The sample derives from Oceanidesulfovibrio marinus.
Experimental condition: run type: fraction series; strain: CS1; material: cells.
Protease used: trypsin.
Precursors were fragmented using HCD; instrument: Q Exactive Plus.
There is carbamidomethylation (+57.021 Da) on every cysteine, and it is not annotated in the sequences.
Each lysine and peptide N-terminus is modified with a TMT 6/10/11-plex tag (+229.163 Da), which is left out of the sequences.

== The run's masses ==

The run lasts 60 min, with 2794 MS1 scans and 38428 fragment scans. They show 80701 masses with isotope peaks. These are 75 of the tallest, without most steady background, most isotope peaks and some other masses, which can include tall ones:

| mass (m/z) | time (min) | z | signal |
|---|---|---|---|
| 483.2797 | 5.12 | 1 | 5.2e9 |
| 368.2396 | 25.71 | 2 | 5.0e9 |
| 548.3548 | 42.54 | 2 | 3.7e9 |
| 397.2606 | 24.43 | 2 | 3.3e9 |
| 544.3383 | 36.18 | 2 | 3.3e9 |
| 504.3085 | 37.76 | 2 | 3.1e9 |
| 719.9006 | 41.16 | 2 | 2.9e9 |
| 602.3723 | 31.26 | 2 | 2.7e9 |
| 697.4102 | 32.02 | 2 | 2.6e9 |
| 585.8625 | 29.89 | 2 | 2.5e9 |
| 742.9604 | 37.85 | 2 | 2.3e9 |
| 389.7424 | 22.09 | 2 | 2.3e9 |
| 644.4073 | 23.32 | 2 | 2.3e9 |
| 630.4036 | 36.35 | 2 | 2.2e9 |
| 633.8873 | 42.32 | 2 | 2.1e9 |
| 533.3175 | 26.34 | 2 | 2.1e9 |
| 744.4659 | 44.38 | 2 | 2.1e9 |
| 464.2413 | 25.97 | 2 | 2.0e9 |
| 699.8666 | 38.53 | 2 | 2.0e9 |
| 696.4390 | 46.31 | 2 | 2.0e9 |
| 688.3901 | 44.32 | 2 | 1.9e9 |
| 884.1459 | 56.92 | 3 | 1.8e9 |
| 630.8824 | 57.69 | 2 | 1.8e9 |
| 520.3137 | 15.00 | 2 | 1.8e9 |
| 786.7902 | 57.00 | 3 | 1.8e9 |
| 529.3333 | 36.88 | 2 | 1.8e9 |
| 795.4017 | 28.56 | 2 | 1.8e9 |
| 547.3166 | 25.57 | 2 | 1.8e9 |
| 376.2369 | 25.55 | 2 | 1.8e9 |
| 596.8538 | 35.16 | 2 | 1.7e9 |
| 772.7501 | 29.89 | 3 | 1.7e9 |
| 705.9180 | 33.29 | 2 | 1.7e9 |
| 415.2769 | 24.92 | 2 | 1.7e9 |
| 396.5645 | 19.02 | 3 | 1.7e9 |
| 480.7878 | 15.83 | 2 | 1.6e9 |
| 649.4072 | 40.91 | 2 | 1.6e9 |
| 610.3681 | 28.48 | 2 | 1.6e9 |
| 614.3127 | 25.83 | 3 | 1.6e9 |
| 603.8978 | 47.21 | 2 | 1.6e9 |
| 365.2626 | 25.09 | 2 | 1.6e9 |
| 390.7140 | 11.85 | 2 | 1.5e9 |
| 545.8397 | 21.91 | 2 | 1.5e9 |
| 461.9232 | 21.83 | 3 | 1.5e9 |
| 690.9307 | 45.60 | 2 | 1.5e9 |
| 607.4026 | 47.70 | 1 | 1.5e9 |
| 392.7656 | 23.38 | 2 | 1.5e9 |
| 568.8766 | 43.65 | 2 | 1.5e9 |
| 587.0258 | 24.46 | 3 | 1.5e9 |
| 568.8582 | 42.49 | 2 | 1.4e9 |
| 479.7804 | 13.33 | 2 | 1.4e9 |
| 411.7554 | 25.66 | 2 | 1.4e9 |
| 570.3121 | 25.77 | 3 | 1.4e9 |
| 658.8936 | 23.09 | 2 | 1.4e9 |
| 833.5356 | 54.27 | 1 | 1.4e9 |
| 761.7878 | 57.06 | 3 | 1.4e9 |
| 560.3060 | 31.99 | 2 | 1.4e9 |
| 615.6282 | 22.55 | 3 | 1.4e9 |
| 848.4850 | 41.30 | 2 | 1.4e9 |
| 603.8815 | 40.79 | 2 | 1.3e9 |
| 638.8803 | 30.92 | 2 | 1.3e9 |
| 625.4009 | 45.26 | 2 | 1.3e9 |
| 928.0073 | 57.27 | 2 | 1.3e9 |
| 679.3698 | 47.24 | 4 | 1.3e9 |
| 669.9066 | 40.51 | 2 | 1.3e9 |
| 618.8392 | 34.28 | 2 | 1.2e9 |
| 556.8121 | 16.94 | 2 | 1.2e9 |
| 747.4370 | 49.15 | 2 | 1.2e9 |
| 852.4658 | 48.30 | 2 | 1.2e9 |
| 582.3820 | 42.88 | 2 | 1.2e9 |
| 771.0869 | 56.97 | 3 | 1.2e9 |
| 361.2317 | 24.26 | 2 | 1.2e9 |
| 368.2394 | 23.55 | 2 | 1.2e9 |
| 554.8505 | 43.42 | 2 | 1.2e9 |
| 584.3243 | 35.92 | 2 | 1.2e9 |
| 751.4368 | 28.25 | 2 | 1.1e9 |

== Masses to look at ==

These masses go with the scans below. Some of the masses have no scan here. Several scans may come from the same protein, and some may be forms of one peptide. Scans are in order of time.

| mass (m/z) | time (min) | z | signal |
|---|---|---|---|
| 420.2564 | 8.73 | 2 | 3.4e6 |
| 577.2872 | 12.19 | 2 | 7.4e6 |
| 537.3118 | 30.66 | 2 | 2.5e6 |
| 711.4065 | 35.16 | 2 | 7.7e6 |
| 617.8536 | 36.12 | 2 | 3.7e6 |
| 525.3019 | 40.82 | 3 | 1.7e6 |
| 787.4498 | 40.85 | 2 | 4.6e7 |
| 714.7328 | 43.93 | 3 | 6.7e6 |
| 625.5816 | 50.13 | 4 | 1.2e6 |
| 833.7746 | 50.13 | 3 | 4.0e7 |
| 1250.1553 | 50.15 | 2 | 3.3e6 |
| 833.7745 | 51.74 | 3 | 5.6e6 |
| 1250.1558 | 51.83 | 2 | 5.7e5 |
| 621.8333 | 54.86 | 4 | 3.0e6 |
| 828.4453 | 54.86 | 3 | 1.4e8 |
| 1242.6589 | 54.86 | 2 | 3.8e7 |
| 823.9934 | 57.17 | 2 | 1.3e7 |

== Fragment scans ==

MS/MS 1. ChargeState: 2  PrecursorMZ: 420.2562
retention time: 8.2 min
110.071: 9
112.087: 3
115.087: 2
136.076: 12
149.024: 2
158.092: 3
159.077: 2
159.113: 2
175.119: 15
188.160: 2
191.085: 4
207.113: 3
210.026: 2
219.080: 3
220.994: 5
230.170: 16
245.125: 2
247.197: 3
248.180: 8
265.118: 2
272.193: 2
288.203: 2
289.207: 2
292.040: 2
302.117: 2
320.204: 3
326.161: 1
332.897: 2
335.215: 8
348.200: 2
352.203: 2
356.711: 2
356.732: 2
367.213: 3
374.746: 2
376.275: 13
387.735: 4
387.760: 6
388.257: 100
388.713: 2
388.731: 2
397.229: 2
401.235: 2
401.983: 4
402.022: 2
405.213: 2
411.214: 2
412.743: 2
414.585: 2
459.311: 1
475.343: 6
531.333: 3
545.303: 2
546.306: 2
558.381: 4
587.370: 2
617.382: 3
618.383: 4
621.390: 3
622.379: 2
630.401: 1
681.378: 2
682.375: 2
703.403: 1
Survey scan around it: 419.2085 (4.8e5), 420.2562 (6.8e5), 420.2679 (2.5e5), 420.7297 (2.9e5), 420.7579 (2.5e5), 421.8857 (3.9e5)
Putative IDs: no reliable match

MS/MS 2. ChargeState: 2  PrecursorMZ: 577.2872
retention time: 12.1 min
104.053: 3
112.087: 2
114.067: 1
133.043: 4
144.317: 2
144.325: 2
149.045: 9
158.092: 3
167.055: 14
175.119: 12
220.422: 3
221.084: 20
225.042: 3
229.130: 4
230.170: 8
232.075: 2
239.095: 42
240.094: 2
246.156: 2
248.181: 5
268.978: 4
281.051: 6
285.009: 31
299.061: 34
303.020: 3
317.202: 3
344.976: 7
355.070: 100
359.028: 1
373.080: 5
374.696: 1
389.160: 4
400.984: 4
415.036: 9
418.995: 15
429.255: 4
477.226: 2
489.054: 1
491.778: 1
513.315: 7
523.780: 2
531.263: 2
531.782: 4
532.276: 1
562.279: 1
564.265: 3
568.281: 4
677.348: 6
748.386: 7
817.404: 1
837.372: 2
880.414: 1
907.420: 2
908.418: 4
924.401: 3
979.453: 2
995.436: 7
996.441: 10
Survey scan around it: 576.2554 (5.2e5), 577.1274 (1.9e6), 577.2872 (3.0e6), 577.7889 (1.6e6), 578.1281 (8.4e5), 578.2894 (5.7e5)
Putative IDs:
1. MCARCAR | 45%
Fragment ions: 175.119: y1+ | 246.156: y2+ | 562.279: y4+ | 748.386: b4+ | 374.696: b4++ | 908.418: b5+ | 979.453: b6+ | 158.092: y1-NH3+ | 229.130: y2-NH3+ | 389.160: y3-NH3+ | 880.414: a5+ | 568.281: precursor-H2O++ | 104.053: imm M | 112.087: imm R-NH3 | 133.043: imm C(cam) | 230.170: whole tag

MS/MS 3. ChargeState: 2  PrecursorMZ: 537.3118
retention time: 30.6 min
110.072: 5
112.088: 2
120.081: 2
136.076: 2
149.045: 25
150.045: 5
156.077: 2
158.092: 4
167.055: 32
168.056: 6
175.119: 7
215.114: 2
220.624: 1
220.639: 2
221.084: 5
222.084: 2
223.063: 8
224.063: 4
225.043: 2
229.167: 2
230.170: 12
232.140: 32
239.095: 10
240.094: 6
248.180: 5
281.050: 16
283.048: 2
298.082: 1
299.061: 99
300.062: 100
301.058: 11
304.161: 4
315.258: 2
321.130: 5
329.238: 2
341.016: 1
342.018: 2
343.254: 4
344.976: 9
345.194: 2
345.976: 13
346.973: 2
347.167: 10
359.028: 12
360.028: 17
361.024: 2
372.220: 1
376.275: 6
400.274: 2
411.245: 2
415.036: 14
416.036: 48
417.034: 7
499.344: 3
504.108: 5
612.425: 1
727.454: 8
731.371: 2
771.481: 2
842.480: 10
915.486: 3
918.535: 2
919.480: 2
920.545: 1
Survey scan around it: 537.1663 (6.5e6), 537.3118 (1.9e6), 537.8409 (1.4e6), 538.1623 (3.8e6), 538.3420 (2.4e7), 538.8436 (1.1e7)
Putative IDs:
1. LGVLDDGR | 90%
Fragment ions: 175.119: y1+ | 232.140: y2+ | 347.167: y3+ | 731.371: y7+ | 343.254: b1+ | 400.274: b2+ | 499.344: b3+ | 612.425: b4+ | 727.454: b5+ | 842.480: b6+ | 158.092: y1-NH3+ | 215.114: y2-NH3+ | 315.258: a1+ | 112.088: imm R-NH3 | 230.170: whole tag

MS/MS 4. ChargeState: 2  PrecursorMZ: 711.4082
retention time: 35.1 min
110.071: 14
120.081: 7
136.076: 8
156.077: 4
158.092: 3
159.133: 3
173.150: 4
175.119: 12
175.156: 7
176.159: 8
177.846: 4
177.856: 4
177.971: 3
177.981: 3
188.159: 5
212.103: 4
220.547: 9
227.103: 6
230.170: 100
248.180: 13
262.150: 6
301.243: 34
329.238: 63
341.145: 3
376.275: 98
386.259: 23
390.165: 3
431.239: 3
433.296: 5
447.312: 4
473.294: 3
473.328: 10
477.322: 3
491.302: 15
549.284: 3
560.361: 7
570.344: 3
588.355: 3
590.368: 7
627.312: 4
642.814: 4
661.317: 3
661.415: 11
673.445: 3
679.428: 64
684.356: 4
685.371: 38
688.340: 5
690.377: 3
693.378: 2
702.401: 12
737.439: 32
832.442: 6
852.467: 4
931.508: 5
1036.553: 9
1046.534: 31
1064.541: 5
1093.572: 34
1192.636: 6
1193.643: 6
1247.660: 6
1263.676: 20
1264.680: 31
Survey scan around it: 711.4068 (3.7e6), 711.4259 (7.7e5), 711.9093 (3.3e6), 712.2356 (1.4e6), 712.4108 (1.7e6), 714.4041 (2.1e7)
Putative IDs:
1. VGPSDFVDK | 99%
Fragment ions: 376.275: y1+ | 491.302: y2+ | 590.368: y3+ | 737.439: y4+ | 852.467: y5+ | 1036.553: y7+ | 1093.572: y8+ | 329.238: b1+ | 386.259: b2+ | 570.344: b4+ | 685.371: b5+ | 832.442: b6+ | 931.508: b7+ | 1046.534: b8+ | 473.294: y2-H2O+ | 301.243: a1+ | 702.401: precursor-H2O++ | 120.081: imm F | 230.170: whole tag

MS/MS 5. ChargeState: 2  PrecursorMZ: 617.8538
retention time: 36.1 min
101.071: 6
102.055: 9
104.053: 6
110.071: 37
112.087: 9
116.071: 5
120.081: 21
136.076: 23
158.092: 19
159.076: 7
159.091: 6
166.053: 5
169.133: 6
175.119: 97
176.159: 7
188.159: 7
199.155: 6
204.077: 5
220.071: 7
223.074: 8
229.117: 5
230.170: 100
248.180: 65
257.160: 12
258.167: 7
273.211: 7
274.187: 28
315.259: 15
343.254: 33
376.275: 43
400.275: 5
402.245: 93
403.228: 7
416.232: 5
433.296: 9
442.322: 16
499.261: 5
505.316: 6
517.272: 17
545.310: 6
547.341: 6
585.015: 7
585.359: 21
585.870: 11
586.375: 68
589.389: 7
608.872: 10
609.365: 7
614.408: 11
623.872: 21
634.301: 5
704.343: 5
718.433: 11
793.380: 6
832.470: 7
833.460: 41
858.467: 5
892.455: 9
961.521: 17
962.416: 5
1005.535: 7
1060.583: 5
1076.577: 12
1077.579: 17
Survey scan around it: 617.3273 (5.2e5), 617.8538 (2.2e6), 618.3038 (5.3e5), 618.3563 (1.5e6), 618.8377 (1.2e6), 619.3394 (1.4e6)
Putative IDs:
1. LVFEN(deam)GAVR | 99%
Fragment ions: 175.119: y1+ | 274.187: y2+ | 402.245: y4+ | 517.272: y5+ | 793.380: y7+ | 892.455: y8+ | 343.254: b1+ | 442.322: b2+ | 589.389: b3+ | 718.433: b4+ | 833.460: b5+ | 961.521: b7+ | 1060.583: b8+ | 158.092: y1-NH3+ | 257.160: y2-NH3+ | 315.259: a1+ | 102.055: imm E | 112.087: imm R-NH3 | 120.081: imm F | 230.170: whole tag

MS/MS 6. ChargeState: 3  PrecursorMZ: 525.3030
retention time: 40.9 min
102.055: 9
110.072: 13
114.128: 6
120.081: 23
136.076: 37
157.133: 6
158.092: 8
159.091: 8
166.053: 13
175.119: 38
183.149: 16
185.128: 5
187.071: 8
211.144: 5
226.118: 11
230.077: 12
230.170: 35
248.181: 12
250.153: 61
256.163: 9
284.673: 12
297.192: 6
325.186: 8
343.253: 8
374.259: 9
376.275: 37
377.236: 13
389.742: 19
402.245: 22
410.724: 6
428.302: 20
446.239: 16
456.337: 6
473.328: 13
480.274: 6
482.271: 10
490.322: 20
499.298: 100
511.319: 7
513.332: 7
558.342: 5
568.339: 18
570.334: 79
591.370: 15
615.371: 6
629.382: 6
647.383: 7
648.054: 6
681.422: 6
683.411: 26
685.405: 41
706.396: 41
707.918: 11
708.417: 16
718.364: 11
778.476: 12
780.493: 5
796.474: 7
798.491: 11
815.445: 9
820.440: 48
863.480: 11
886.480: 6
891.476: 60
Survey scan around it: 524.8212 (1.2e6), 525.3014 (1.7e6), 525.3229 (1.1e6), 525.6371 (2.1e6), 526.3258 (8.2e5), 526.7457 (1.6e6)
Putative IDs:
1. FLTDNAIAPGAVR | 99%
Fragment ions: 175.119: y1+ | 402.245: y4+ | 499.298: y5+ | 250.153: y5++ | 570.334: y6+ | 377.236: b1+ | 490.322: b2+ | 591.370: b3+ | 706.396: b4+ | 820.440: b5+ | 891.476: b6+ | 158.092: y1-NH3+ | 482.271: y5-NH3+ | 863.480: a6+ | 157.133: internal AI-CO | 185.128: internal AI | 226.118: internal APG | 230.077: internal DN | 325.186: internal PGAV | 120.081: imm F | 230.170: whole tag

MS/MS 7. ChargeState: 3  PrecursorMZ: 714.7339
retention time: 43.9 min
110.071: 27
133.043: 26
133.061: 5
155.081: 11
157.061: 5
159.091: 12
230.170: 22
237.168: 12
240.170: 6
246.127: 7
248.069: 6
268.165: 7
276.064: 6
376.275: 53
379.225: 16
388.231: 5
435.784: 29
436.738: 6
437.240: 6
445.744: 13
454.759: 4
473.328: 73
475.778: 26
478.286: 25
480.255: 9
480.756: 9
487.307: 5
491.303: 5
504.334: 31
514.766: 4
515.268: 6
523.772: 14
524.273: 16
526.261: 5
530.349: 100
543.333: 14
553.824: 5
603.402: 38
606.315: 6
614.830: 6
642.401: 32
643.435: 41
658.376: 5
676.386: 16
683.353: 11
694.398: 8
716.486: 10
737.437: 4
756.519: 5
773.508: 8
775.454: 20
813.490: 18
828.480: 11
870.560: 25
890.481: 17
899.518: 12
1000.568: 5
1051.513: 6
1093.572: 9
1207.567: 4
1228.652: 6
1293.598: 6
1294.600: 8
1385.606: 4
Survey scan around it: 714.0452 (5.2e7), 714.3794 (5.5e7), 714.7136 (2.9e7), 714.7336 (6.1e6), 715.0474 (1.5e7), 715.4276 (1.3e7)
Relative to scan 4, this peptide measures about 720.38 Da heavier. Shared peaks include that scan's y1+, y2+, y4+ and y8+.
Putative IDs:
1. EEILVHVGPSDFVDK | 99%
Fragment ions: 376.275: y1+ | 491.303: y2+ | 737.437: y4+ | 1093.572: y8+ | 813.490: b5+ | 475.778: b6++ | 553.824: b8++ | 110.071: imm H | 230.170: whole tag
Further peaks fit a co-eluting peptide: TFPTVDCSSCILGPK, charge 3, m/z 714.05; its peaks: 473.328: y2+ | 478.286: b2+ | 530.349: y3+ | 643.435: y4+ | 676.386: b4+ | 756.519: y5+ | 775.454: b5+ | 890.481: b6+

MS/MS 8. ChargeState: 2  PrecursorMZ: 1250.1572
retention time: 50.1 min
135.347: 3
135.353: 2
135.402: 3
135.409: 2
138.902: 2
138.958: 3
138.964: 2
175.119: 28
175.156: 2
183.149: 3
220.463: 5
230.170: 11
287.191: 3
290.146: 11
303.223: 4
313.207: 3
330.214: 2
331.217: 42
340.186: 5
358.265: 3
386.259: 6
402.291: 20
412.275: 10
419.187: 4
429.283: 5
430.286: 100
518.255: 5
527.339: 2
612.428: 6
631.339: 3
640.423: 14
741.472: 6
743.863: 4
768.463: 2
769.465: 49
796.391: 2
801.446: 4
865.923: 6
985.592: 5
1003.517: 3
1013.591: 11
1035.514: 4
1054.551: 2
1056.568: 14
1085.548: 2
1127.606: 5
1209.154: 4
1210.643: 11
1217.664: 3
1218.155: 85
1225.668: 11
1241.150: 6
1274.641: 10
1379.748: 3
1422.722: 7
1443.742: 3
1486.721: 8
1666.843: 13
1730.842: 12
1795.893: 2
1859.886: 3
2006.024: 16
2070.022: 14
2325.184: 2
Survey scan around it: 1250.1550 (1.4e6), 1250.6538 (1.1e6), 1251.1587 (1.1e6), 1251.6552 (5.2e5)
Putative IDs:
1. TVPIEPFPDM(ox)APGTGIIVEDR | 99%
Fragment ions: 175.119: y1+ | 290.146: y2+ | 419.187: y3+ | 518.255: y4+ | 631.339: y5+ | 801.446: y7+ | 1056.568: y10+ | 1127.606: y11+ | 1274.641: y12+ | 1486.721: y14+ | 743.863: y14++ | 1730.842: y16+ | 865.923: y16++ | 1859.886: y17+ | 2070.022: y19+ | 1035.514: y19++ | 331.217: b1+ | 430.286: b2+ | 527.339: b3+ | 640.423: b4+ | 769.465: b5+ | 1013.591: b7+ | 1225.668: b9+ | 1443.742: b11+ | 2325.184: b20+ | 1210.643: y12-CH4SO+ | 1422.722: y14-CH4SO+ | 1666.843: y16-CH4SO+ | 1795.893: y17-CH4SO+ | 2006.024: y19-CH4SO+ | 1003.517: y19-CH4SO++ | 412.275: b2-H2O+ | 1379.748: b11-CH4SO+ | 303.223: a1+ | 402.291: a2+ | 612.428: a4+ | 741.472: a5+ | 985.592: a7+ | 1218.155: precursor-CH4SO++ | 1241.150: precursor-H2O++ | 340.186: internal PIE | 230.170: whole tag

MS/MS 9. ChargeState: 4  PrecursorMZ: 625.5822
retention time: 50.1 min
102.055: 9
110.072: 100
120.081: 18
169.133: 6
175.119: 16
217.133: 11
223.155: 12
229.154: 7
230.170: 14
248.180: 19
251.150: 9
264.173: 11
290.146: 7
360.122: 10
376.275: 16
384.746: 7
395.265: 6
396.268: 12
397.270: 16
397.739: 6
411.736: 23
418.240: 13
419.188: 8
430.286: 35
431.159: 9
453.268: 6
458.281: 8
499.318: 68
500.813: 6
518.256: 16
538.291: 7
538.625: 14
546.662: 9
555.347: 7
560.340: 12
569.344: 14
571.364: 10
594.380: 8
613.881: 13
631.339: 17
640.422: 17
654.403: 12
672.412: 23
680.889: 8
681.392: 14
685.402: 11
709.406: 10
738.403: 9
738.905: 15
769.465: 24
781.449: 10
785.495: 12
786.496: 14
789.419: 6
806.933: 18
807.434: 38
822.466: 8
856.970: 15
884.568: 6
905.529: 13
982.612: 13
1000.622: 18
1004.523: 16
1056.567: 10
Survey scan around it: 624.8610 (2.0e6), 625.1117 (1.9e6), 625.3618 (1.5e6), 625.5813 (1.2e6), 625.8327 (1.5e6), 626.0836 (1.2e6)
The same neutral mass as scan 8, in a different charge state and at about the same time. The peaks in common include that scan's b4+, b5+, y1+, y2+, y3+, y4+, y5+ and y10+.
Putative IDs:
1. TVPIEPFPDM(ox)APGTGIIVEDR | 90%
Fragment ions: 175.119: y1+ | 290.146: y2+ | 419.188: y3+ | 518.256: y4+ | 631.339: y5+ | 1056.567: y10+ | 430.286: b2+ | 640.422: b4+ | 769.465: b5+ | 102.055: imm E | 120.081: imm F | 230.170: whole tag

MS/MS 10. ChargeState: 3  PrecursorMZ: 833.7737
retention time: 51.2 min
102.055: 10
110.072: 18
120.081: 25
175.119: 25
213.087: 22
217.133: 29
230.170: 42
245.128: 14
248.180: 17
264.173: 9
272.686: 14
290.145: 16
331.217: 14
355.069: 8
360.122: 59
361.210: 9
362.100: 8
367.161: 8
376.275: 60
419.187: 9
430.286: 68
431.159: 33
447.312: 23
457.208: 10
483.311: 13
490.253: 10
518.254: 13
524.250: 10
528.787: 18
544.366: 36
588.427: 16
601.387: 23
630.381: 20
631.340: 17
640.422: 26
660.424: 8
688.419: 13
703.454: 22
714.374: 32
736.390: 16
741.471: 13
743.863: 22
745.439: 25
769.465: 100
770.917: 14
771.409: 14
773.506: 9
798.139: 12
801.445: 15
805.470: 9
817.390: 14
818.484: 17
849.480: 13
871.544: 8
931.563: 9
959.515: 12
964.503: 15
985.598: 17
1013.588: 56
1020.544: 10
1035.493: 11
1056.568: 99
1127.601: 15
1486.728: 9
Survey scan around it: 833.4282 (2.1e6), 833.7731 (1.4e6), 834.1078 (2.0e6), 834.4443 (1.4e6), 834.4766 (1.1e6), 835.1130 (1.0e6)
The same neutral mass as scan 9, in a different charge state. Shared peaks include that scan's b4+, b5+, y1+, y2+, y3+, y4+, y5+ and y10+.
Putative IDs:
1. TVPIEPFPDM(ox)APGTGIIVEDR | 99%
Fragment ions: 175.119: y1+ | 290.145: y2+ | 419.187: y3+ | 518.254: y4+ | 631.340: y5+ | 801.445: y7+ | 959.515: y9+ | 1056.568: y10+ | 528.787: y10++ | 1127.601: y11+ | 1486.728: y14+ | 743.863: y14++ | 817.390: y15++ | 331.217: b1+ | 430.286: b2+ | 640.422: b4+ | 769.465: b5+ | 1013.588: b7+ | 741.471: a5+ | 213.087: internal PD | 217.133: internal PF-CO | 245.128: internal PF | 360.122: internal PDM(ox) | 431.159: internal PDM(ox)A | 457.208: internal PFPD | 102.055: imm E | 120.081: imm F | 230.170: whole tag

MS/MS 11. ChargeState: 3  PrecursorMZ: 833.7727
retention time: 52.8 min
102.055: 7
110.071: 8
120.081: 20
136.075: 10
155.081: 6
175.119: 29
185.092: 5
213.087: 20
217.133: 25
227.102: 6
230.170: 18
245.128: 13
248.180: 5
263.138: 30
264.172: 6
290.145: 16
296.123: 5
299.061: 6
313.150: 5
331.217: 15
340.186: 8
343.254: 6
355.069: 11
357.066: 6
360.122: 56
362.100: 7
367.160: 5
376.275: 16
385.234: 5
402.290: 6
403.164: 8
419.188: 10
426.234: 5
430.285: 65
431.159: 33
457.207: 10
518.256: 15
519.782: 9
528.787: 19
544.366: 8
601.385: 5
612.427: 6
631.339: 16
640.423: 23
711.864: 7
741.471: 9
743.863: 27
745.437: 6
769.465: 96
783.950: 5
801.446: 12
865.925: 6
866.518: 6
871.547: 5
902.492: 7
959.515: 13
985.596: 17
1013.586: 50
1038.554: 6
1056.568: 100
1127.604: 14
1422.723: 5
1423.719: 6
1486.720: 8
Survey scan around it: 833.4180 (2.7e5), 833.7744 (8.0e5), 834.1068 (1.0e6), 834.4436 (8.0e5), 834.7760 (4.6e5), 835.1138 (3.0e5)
Same precursor as scan 10, but 2 min later. Recurring here: that scan's y5+, y7+, y9+, y10+, y10++, y11+, y14+ and y14++.
Putative IDs:
1. TVPIEPFPDM(ox)APGTGIIVEDR | 99%
Fragment ions: 175.119: y1+ | 290.145: y2+ | 419.188: y3+ | 518.256: y4+ | 631.339: y5+ | 801.446: y7+ | 902.492: y8+ | 959.515: y9+ | 1056.568: y10+ | 528.787: y10++ | 1127.604: y11+ | 1486.720: y14+ | 743.863: y14++ | 865.925: y16++ | 331.217: b1+ | 430.285: b2+ | 640.423: b4+ | 769.465: b5+ | 866.518: b6+ | 1013.586: b7+ | 1038.554: y10-H2O+ | 519.782: y10-H2O++ | 1422.723: y14-CH4SO+ | 711.864: y14-CH4SO++ | 402.290: a2+ | 612.427: a4+ | 741.471: a5+ | 985.596: a7+ | 155.081: internal PG | 185.092: internal PD-CO | 213.087: internal PD | 217.133: internal PF-CO | 227.102: internal EP | 245.128: internal PF | 313.150: internal PGTG | 340.186: internal PIE | 360.122: internal PDM(ox) | 426.234: internal PGTGI | 431.159: internal PDM(ox)A | 457.207: internal PFPD | 102.055: imm E | 120.081: imm F | 230.170: whole tag | 1423.719: y14-CH4SO+ isotope

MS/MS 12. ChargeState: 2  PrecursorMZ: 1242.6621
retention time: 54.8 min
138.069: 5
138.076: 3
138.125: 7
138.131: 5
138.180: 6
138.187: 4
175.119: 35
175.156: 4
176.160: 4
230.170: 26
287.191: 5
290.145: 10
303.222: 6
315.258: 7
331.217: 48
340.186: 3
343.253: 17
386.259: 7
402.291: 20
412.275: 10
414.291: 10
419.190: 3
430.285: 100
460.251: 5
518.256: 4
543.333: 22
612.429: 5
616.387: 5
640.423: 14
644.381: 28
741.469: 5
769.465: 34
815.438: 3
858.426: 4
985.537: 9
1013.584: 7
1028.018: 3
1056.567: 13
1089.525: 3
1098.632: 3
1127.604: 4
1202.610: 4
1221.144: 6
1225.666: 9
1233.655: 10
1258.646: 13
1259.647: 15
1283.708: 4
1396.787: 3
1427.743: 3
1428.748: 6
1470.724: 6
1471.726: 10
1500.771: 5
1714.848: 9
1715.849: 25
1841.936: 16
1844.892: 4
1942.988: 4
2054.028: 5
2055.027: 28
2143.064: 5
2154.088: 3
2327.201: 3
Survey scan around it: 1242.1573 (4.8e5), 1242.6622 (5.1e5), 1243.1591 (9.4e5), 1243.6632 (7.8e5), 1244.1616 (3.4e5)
Putative IDs:
1. TVPIEPFPDMAPGTGIIVEDR selected as M+1 | 99%
Fragment ions: 175.119: y1+ | 290.145: y2+ | 419.190: y3+ | 518.256: y4+ | 1056.567: y10+ | 1127.604: y11+ | 1258.646: y12+ | 1470.724: y14+ | 1714.848: y16+ | 2054.028: y19+ | 331.217: b1+ | 430.285: b2+ | 640.423: b4+ | 769.465: b5+ | 1013.584: b7+ | 1225.666: b9+ | 1427.743: b11+ | 412.275: b2-H2O+ | 303.222: a1+ | 402.291: a2+ | 612.429: a4+ | 741.469: a5+ | 340.186: internal PIE | 230.170: whole tag | 1259.647: y12+ isotope | 1428.748: b11+ isotope | 1471.726: y14+ isotope | 1715.849: y16+ isotope | 2055.027: y19+ isotope

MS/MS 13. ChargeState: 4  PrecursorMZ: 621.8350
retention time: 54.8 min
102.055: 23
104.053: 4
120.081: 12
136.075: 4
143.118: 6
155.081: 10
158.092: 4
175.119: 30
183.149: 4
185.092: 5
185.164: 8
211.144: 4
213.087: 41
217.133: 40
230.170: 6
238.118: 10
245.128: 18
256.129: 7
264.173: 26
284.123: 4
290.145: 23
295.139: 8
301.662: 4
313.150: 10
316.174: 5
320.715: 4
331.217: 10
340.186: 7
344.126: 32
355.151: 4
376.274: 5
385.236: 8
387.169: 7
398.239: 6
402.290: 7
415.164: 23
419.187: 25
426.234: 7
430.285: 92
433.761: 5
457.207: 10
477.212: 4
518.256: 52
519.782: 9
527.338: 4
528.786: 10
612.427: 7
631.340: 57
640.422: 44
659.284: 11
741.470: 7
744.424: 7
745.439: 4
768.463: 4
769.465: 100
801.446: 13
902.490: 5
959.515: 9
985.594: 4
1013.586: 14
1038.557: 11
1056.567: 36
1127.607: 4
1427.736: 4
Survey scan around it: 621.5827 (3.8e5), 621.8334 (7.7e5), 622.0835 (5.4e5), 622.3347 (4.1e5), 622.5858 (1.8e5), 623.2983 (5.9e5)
Putative IDs:
1. TVPIEPFPDMAPGTGIIVEDR selected as M+1 | 99%
Fragment ions: 175.119: y1+ | 290.145: y2+ | 419.187: y3+ | 518.256: y4+ | 631.340: y5+ | 316.174: y5++ | 744.424: y6+ | 801.446: y7+ | 902.490: y8+ | 959.515: y9+ | 1056.567: y10+ | 528.786: y10++ | 1127.607: y11+ | 331.217: b1+ | 430.285: b2+ | 527.338: b3+ | 640.422: b4+ | 769.465: b5+ | 1013.586: b7+ | 1427.736: b11+ | 158.092: y1-NH3+ | 1038.557: y10-H2O+ | 519.782: y10-H2O++ | 402.290: a2+ | 612.427: a4+ | 741.470: a5+ | 985.594: a7+ | 155.081: internal PG | 183.149: internal PI-CO | 185.092: internal PD-CO | 211.144: internal PI | 213.087: internal PD | 217.133: internal PF-CO | 238.118: internal PGT-H2O | 245.128: internal PF | 256.129: internal PGT | 313.150: internal PGTG | 340.186: internal PIE | 344.126: internal PDM | 415.164: internal PDMA | 426.234: internal PGTGI | 457.207: internal PFPD | 659.284: internal PFPDMA | 102.055: imm E | 104.053: imm M | 120.081: imm F | 230.170: whole tag

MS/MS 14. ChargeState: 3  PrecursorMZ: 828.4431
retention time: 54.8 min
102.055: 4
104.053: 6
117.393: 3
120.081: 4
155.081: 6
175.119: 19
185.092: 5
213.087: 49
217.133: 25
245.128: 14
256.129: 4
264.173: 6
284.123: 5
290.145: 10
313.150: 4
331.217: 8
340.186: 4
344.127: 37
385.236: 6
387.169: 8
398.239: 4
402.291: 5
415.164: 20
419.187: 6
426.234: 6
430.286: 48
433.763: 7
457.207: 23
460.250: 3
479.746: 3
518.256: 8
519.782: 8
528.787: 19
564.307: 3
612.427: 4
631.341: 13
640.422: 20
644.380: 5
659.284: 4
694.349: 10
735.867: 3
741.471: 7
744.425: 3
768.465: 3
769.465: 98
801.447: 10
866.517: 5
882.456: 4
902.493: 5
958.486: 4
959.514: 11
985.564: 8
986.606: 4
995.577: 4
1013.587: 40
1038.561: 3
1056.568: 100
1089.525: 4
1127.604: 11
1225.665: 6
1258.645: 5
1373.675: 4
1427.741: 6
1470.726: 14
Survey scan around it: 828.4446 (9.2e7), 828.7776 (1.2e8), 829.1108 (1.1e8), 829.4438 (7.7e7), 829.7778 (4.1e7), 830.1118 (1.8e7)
Relative to scan 11, this peptide measures about 15.99 Da lighter. Recurring here: scan 11's y4+, y5+, y7+, y8+, y9+, y10+, y10++ and y11+. Shifted by that mass, divided by the ion's charge: scan 11's y14+ to 1470.726, y14++ to 735.867.
Putative IDs:
1. TVPIEPFPDMAPGTGIIVEDR | 99%
Fragment ions: 175.119: y1+ | 290.145: y2+ | 419.187: y3+ | 518.256: y4+ | 631.341: y5+ | 744.425: y6+ | 801.447: y7+ | 902.493: y8+ | 959.514: y9+ | 1056.568: y10+ | 528.787: y10++ | 1127.604: y11+ | 564.307: y11++ | 1258.645: y12+ | 1373.675: y13+ | 1470.726: y14+ | 735.867: y14++ | 331.217: b1+ | 430.286: b2+ | 640.422: b4+ | 769.465: b5+ | 866.517: b6+ | 1013.587: b7+ | 1225.665: b9+ | 1427.741: b11+ | 1038.561: y10-H2O+ | 519.782: y10-H2O++ | 995.577: b7-H2O+ | 402.291: a2+ | 612.427: a4+ | 741.471: a5+ | 155.081: internal PG | 185.092: internal PD-CO | 213.087: internal PD | 217.133: internal PF-CO | 245.128: internal PF | 256.129: internal PGT | 313.150: internal PGTG | 340.186: internal PIE | 344.127: internal PDM | 415.164: internal PDMA | 426.234: internal PGTGI | 457.207: internal PFPD | 659.284: internal PFPDMA | 102.055: imm E | 104.053: imm M | 120.081: imm F
Further peaks fit a co-eluting peptide: IAETPCGMLNAIGLQNIGVER, charge 3, m/z 829.11; its peaks: 460.250: y4+ | 644.380: b4+ | 958.486: b7+ | 1089.525: b8+

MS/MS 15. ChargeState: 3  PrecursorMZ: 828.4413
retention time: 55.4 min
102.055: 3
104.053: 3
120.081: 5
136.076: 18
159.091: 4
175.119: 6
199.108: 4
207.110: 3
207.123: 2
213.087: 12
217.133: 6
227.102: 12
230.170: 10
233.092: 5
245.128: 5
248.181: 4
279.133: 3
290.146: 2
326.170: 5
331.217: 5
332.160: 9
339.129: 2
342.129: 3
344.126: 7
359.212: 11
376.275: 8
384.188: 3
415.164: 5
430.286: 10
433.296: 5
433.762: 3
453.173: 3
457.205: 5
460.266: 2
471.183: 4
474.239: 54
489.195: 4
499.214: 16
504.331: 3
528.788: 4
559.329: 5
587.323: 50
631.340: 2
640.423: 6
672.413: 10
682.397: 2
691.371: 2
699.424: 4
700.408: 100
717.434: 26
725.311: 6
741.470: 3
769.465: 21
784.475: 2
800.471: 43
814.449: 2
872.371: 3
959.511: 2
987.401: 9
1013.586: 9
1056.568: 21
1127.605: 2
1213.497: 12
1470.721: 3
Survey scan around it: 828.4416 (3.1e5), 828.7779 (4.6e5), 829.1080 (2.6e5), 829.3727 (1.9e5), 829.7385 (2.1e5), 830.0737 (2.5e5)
The same precursor as scan 14. Shared peaks include scan 14's y1+, y2+, y5+, y9+, y10+, y10++, y11+ and y14+.
Putative IDs:
1. TVPIEPFPDMAPGTGIIVEDR | 99%
Fragment ions: 175.119: y1+ | 290.146: y2+ | 631.340: y5+ | 959.511: y9+ | 1056.568: y10+ | 528.788: y10++ | 1127.605: y11+ | 1470.721: y14+ | 331.217: b1+ | 430.286: b2+ | 640.423: b4+ | 769.465: b5+ | 1013.586: b7+ | 741.470: a5+ | 102.055: imm E | 104.053: imm M | 120.081: imm F | 230.170: whole tag

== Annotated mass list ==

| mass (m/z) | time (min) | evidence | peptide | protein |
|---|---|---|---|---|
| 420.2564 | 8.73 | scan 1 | unknown | - |
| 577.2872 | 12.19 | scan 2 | MCARCAR (only a guess) | Zinc/iron-chelating domain-containing protein (A0A6P1ZN40), if the peptide is right |
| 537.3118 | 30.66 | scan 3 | LGVLDDGR | Zinc/iron-chelating domain-containing protein (A0A6P1ZN40) |
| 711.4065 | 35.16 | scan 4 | VGPSDFVDK | Uncharacterized protein (A0A6P1ZJQ5) |
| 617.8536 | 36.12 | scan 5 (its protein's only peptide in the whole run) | LVFEN(deam)GAVR | ATP-binding cassette domain-containing protein (A0ABX6NIN9) (rests on one peptide) |
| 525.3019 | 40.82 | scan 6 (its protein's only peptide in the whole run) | FLTDNAIAPGAVR | Cobalamin biosynthesis protein CbiG (A0ABX6NGN8) (rests on one peptide) |
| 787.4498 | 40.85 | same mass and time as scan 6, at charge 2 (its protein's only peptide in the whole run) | FLTDNAIAPGAVR | Cobalamin biosynthesis protein CbiG (A0ABX6NGN8) (rests on one peptide) |
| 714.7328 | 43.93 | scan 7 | EEILVHVGPSDFVDK | Uncharacterized protein (A0A6P1ZJQ5) |
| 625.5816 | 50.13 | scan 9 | TVPIEPFPDM(ox)APGTGIIVEDR | Uncharacterized protein (A0A6P1ZJQ5) |
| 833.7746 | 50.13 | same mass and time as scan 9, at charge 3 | TVPIEPFPDM(ox)APGTGIIVEDR | Uncharacterized protein (A0A6P1ZJQ5) |
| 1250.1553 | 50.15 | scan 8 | TVPIEPFPDM(ox)APGTGIIVEDR | Uncharacterized protein (A0A6P1ZJQ5) |
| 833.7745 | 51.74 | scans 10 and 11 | TVPIEPFPDM(ox)APGTGIIVEDR | Uncharacterized protein (A0A6P1ZJQ5) |
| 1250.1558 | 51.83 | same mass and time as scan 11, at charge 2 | TVPIEPFPDM(ox)APGTGIIVEDR | Uncharacterized protein (A0A6P1ZJQ5) |
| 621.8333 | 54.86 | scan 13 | TVPIEPFPDMAPGTGIIVEDR selected as M+1 | Uncharacterized protein (A0A6P1ZJQ5) |
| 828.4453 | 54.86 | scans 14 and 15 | TVPIEPFPDMAPGTGIIVEDR | Uncharacterized protein (A0A6P1ZJQ5) |
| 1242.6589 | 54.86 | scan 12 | TVPIEPFPDMAPGTGIIVEDR selected as M+1 | Uncharacterized protein (A0A6P1ZJQ5) |
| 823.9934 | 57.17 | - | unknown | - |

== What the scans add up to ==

- Scans 4, 7, 8, 9, 10, 11, 12, 13, 14 and 15: 3 peptides of Uncharacterized protein (DQK91_06460, A0A6P1ZJQ5). These scans cover residues 58-78 and 82-96 of its 166 residues.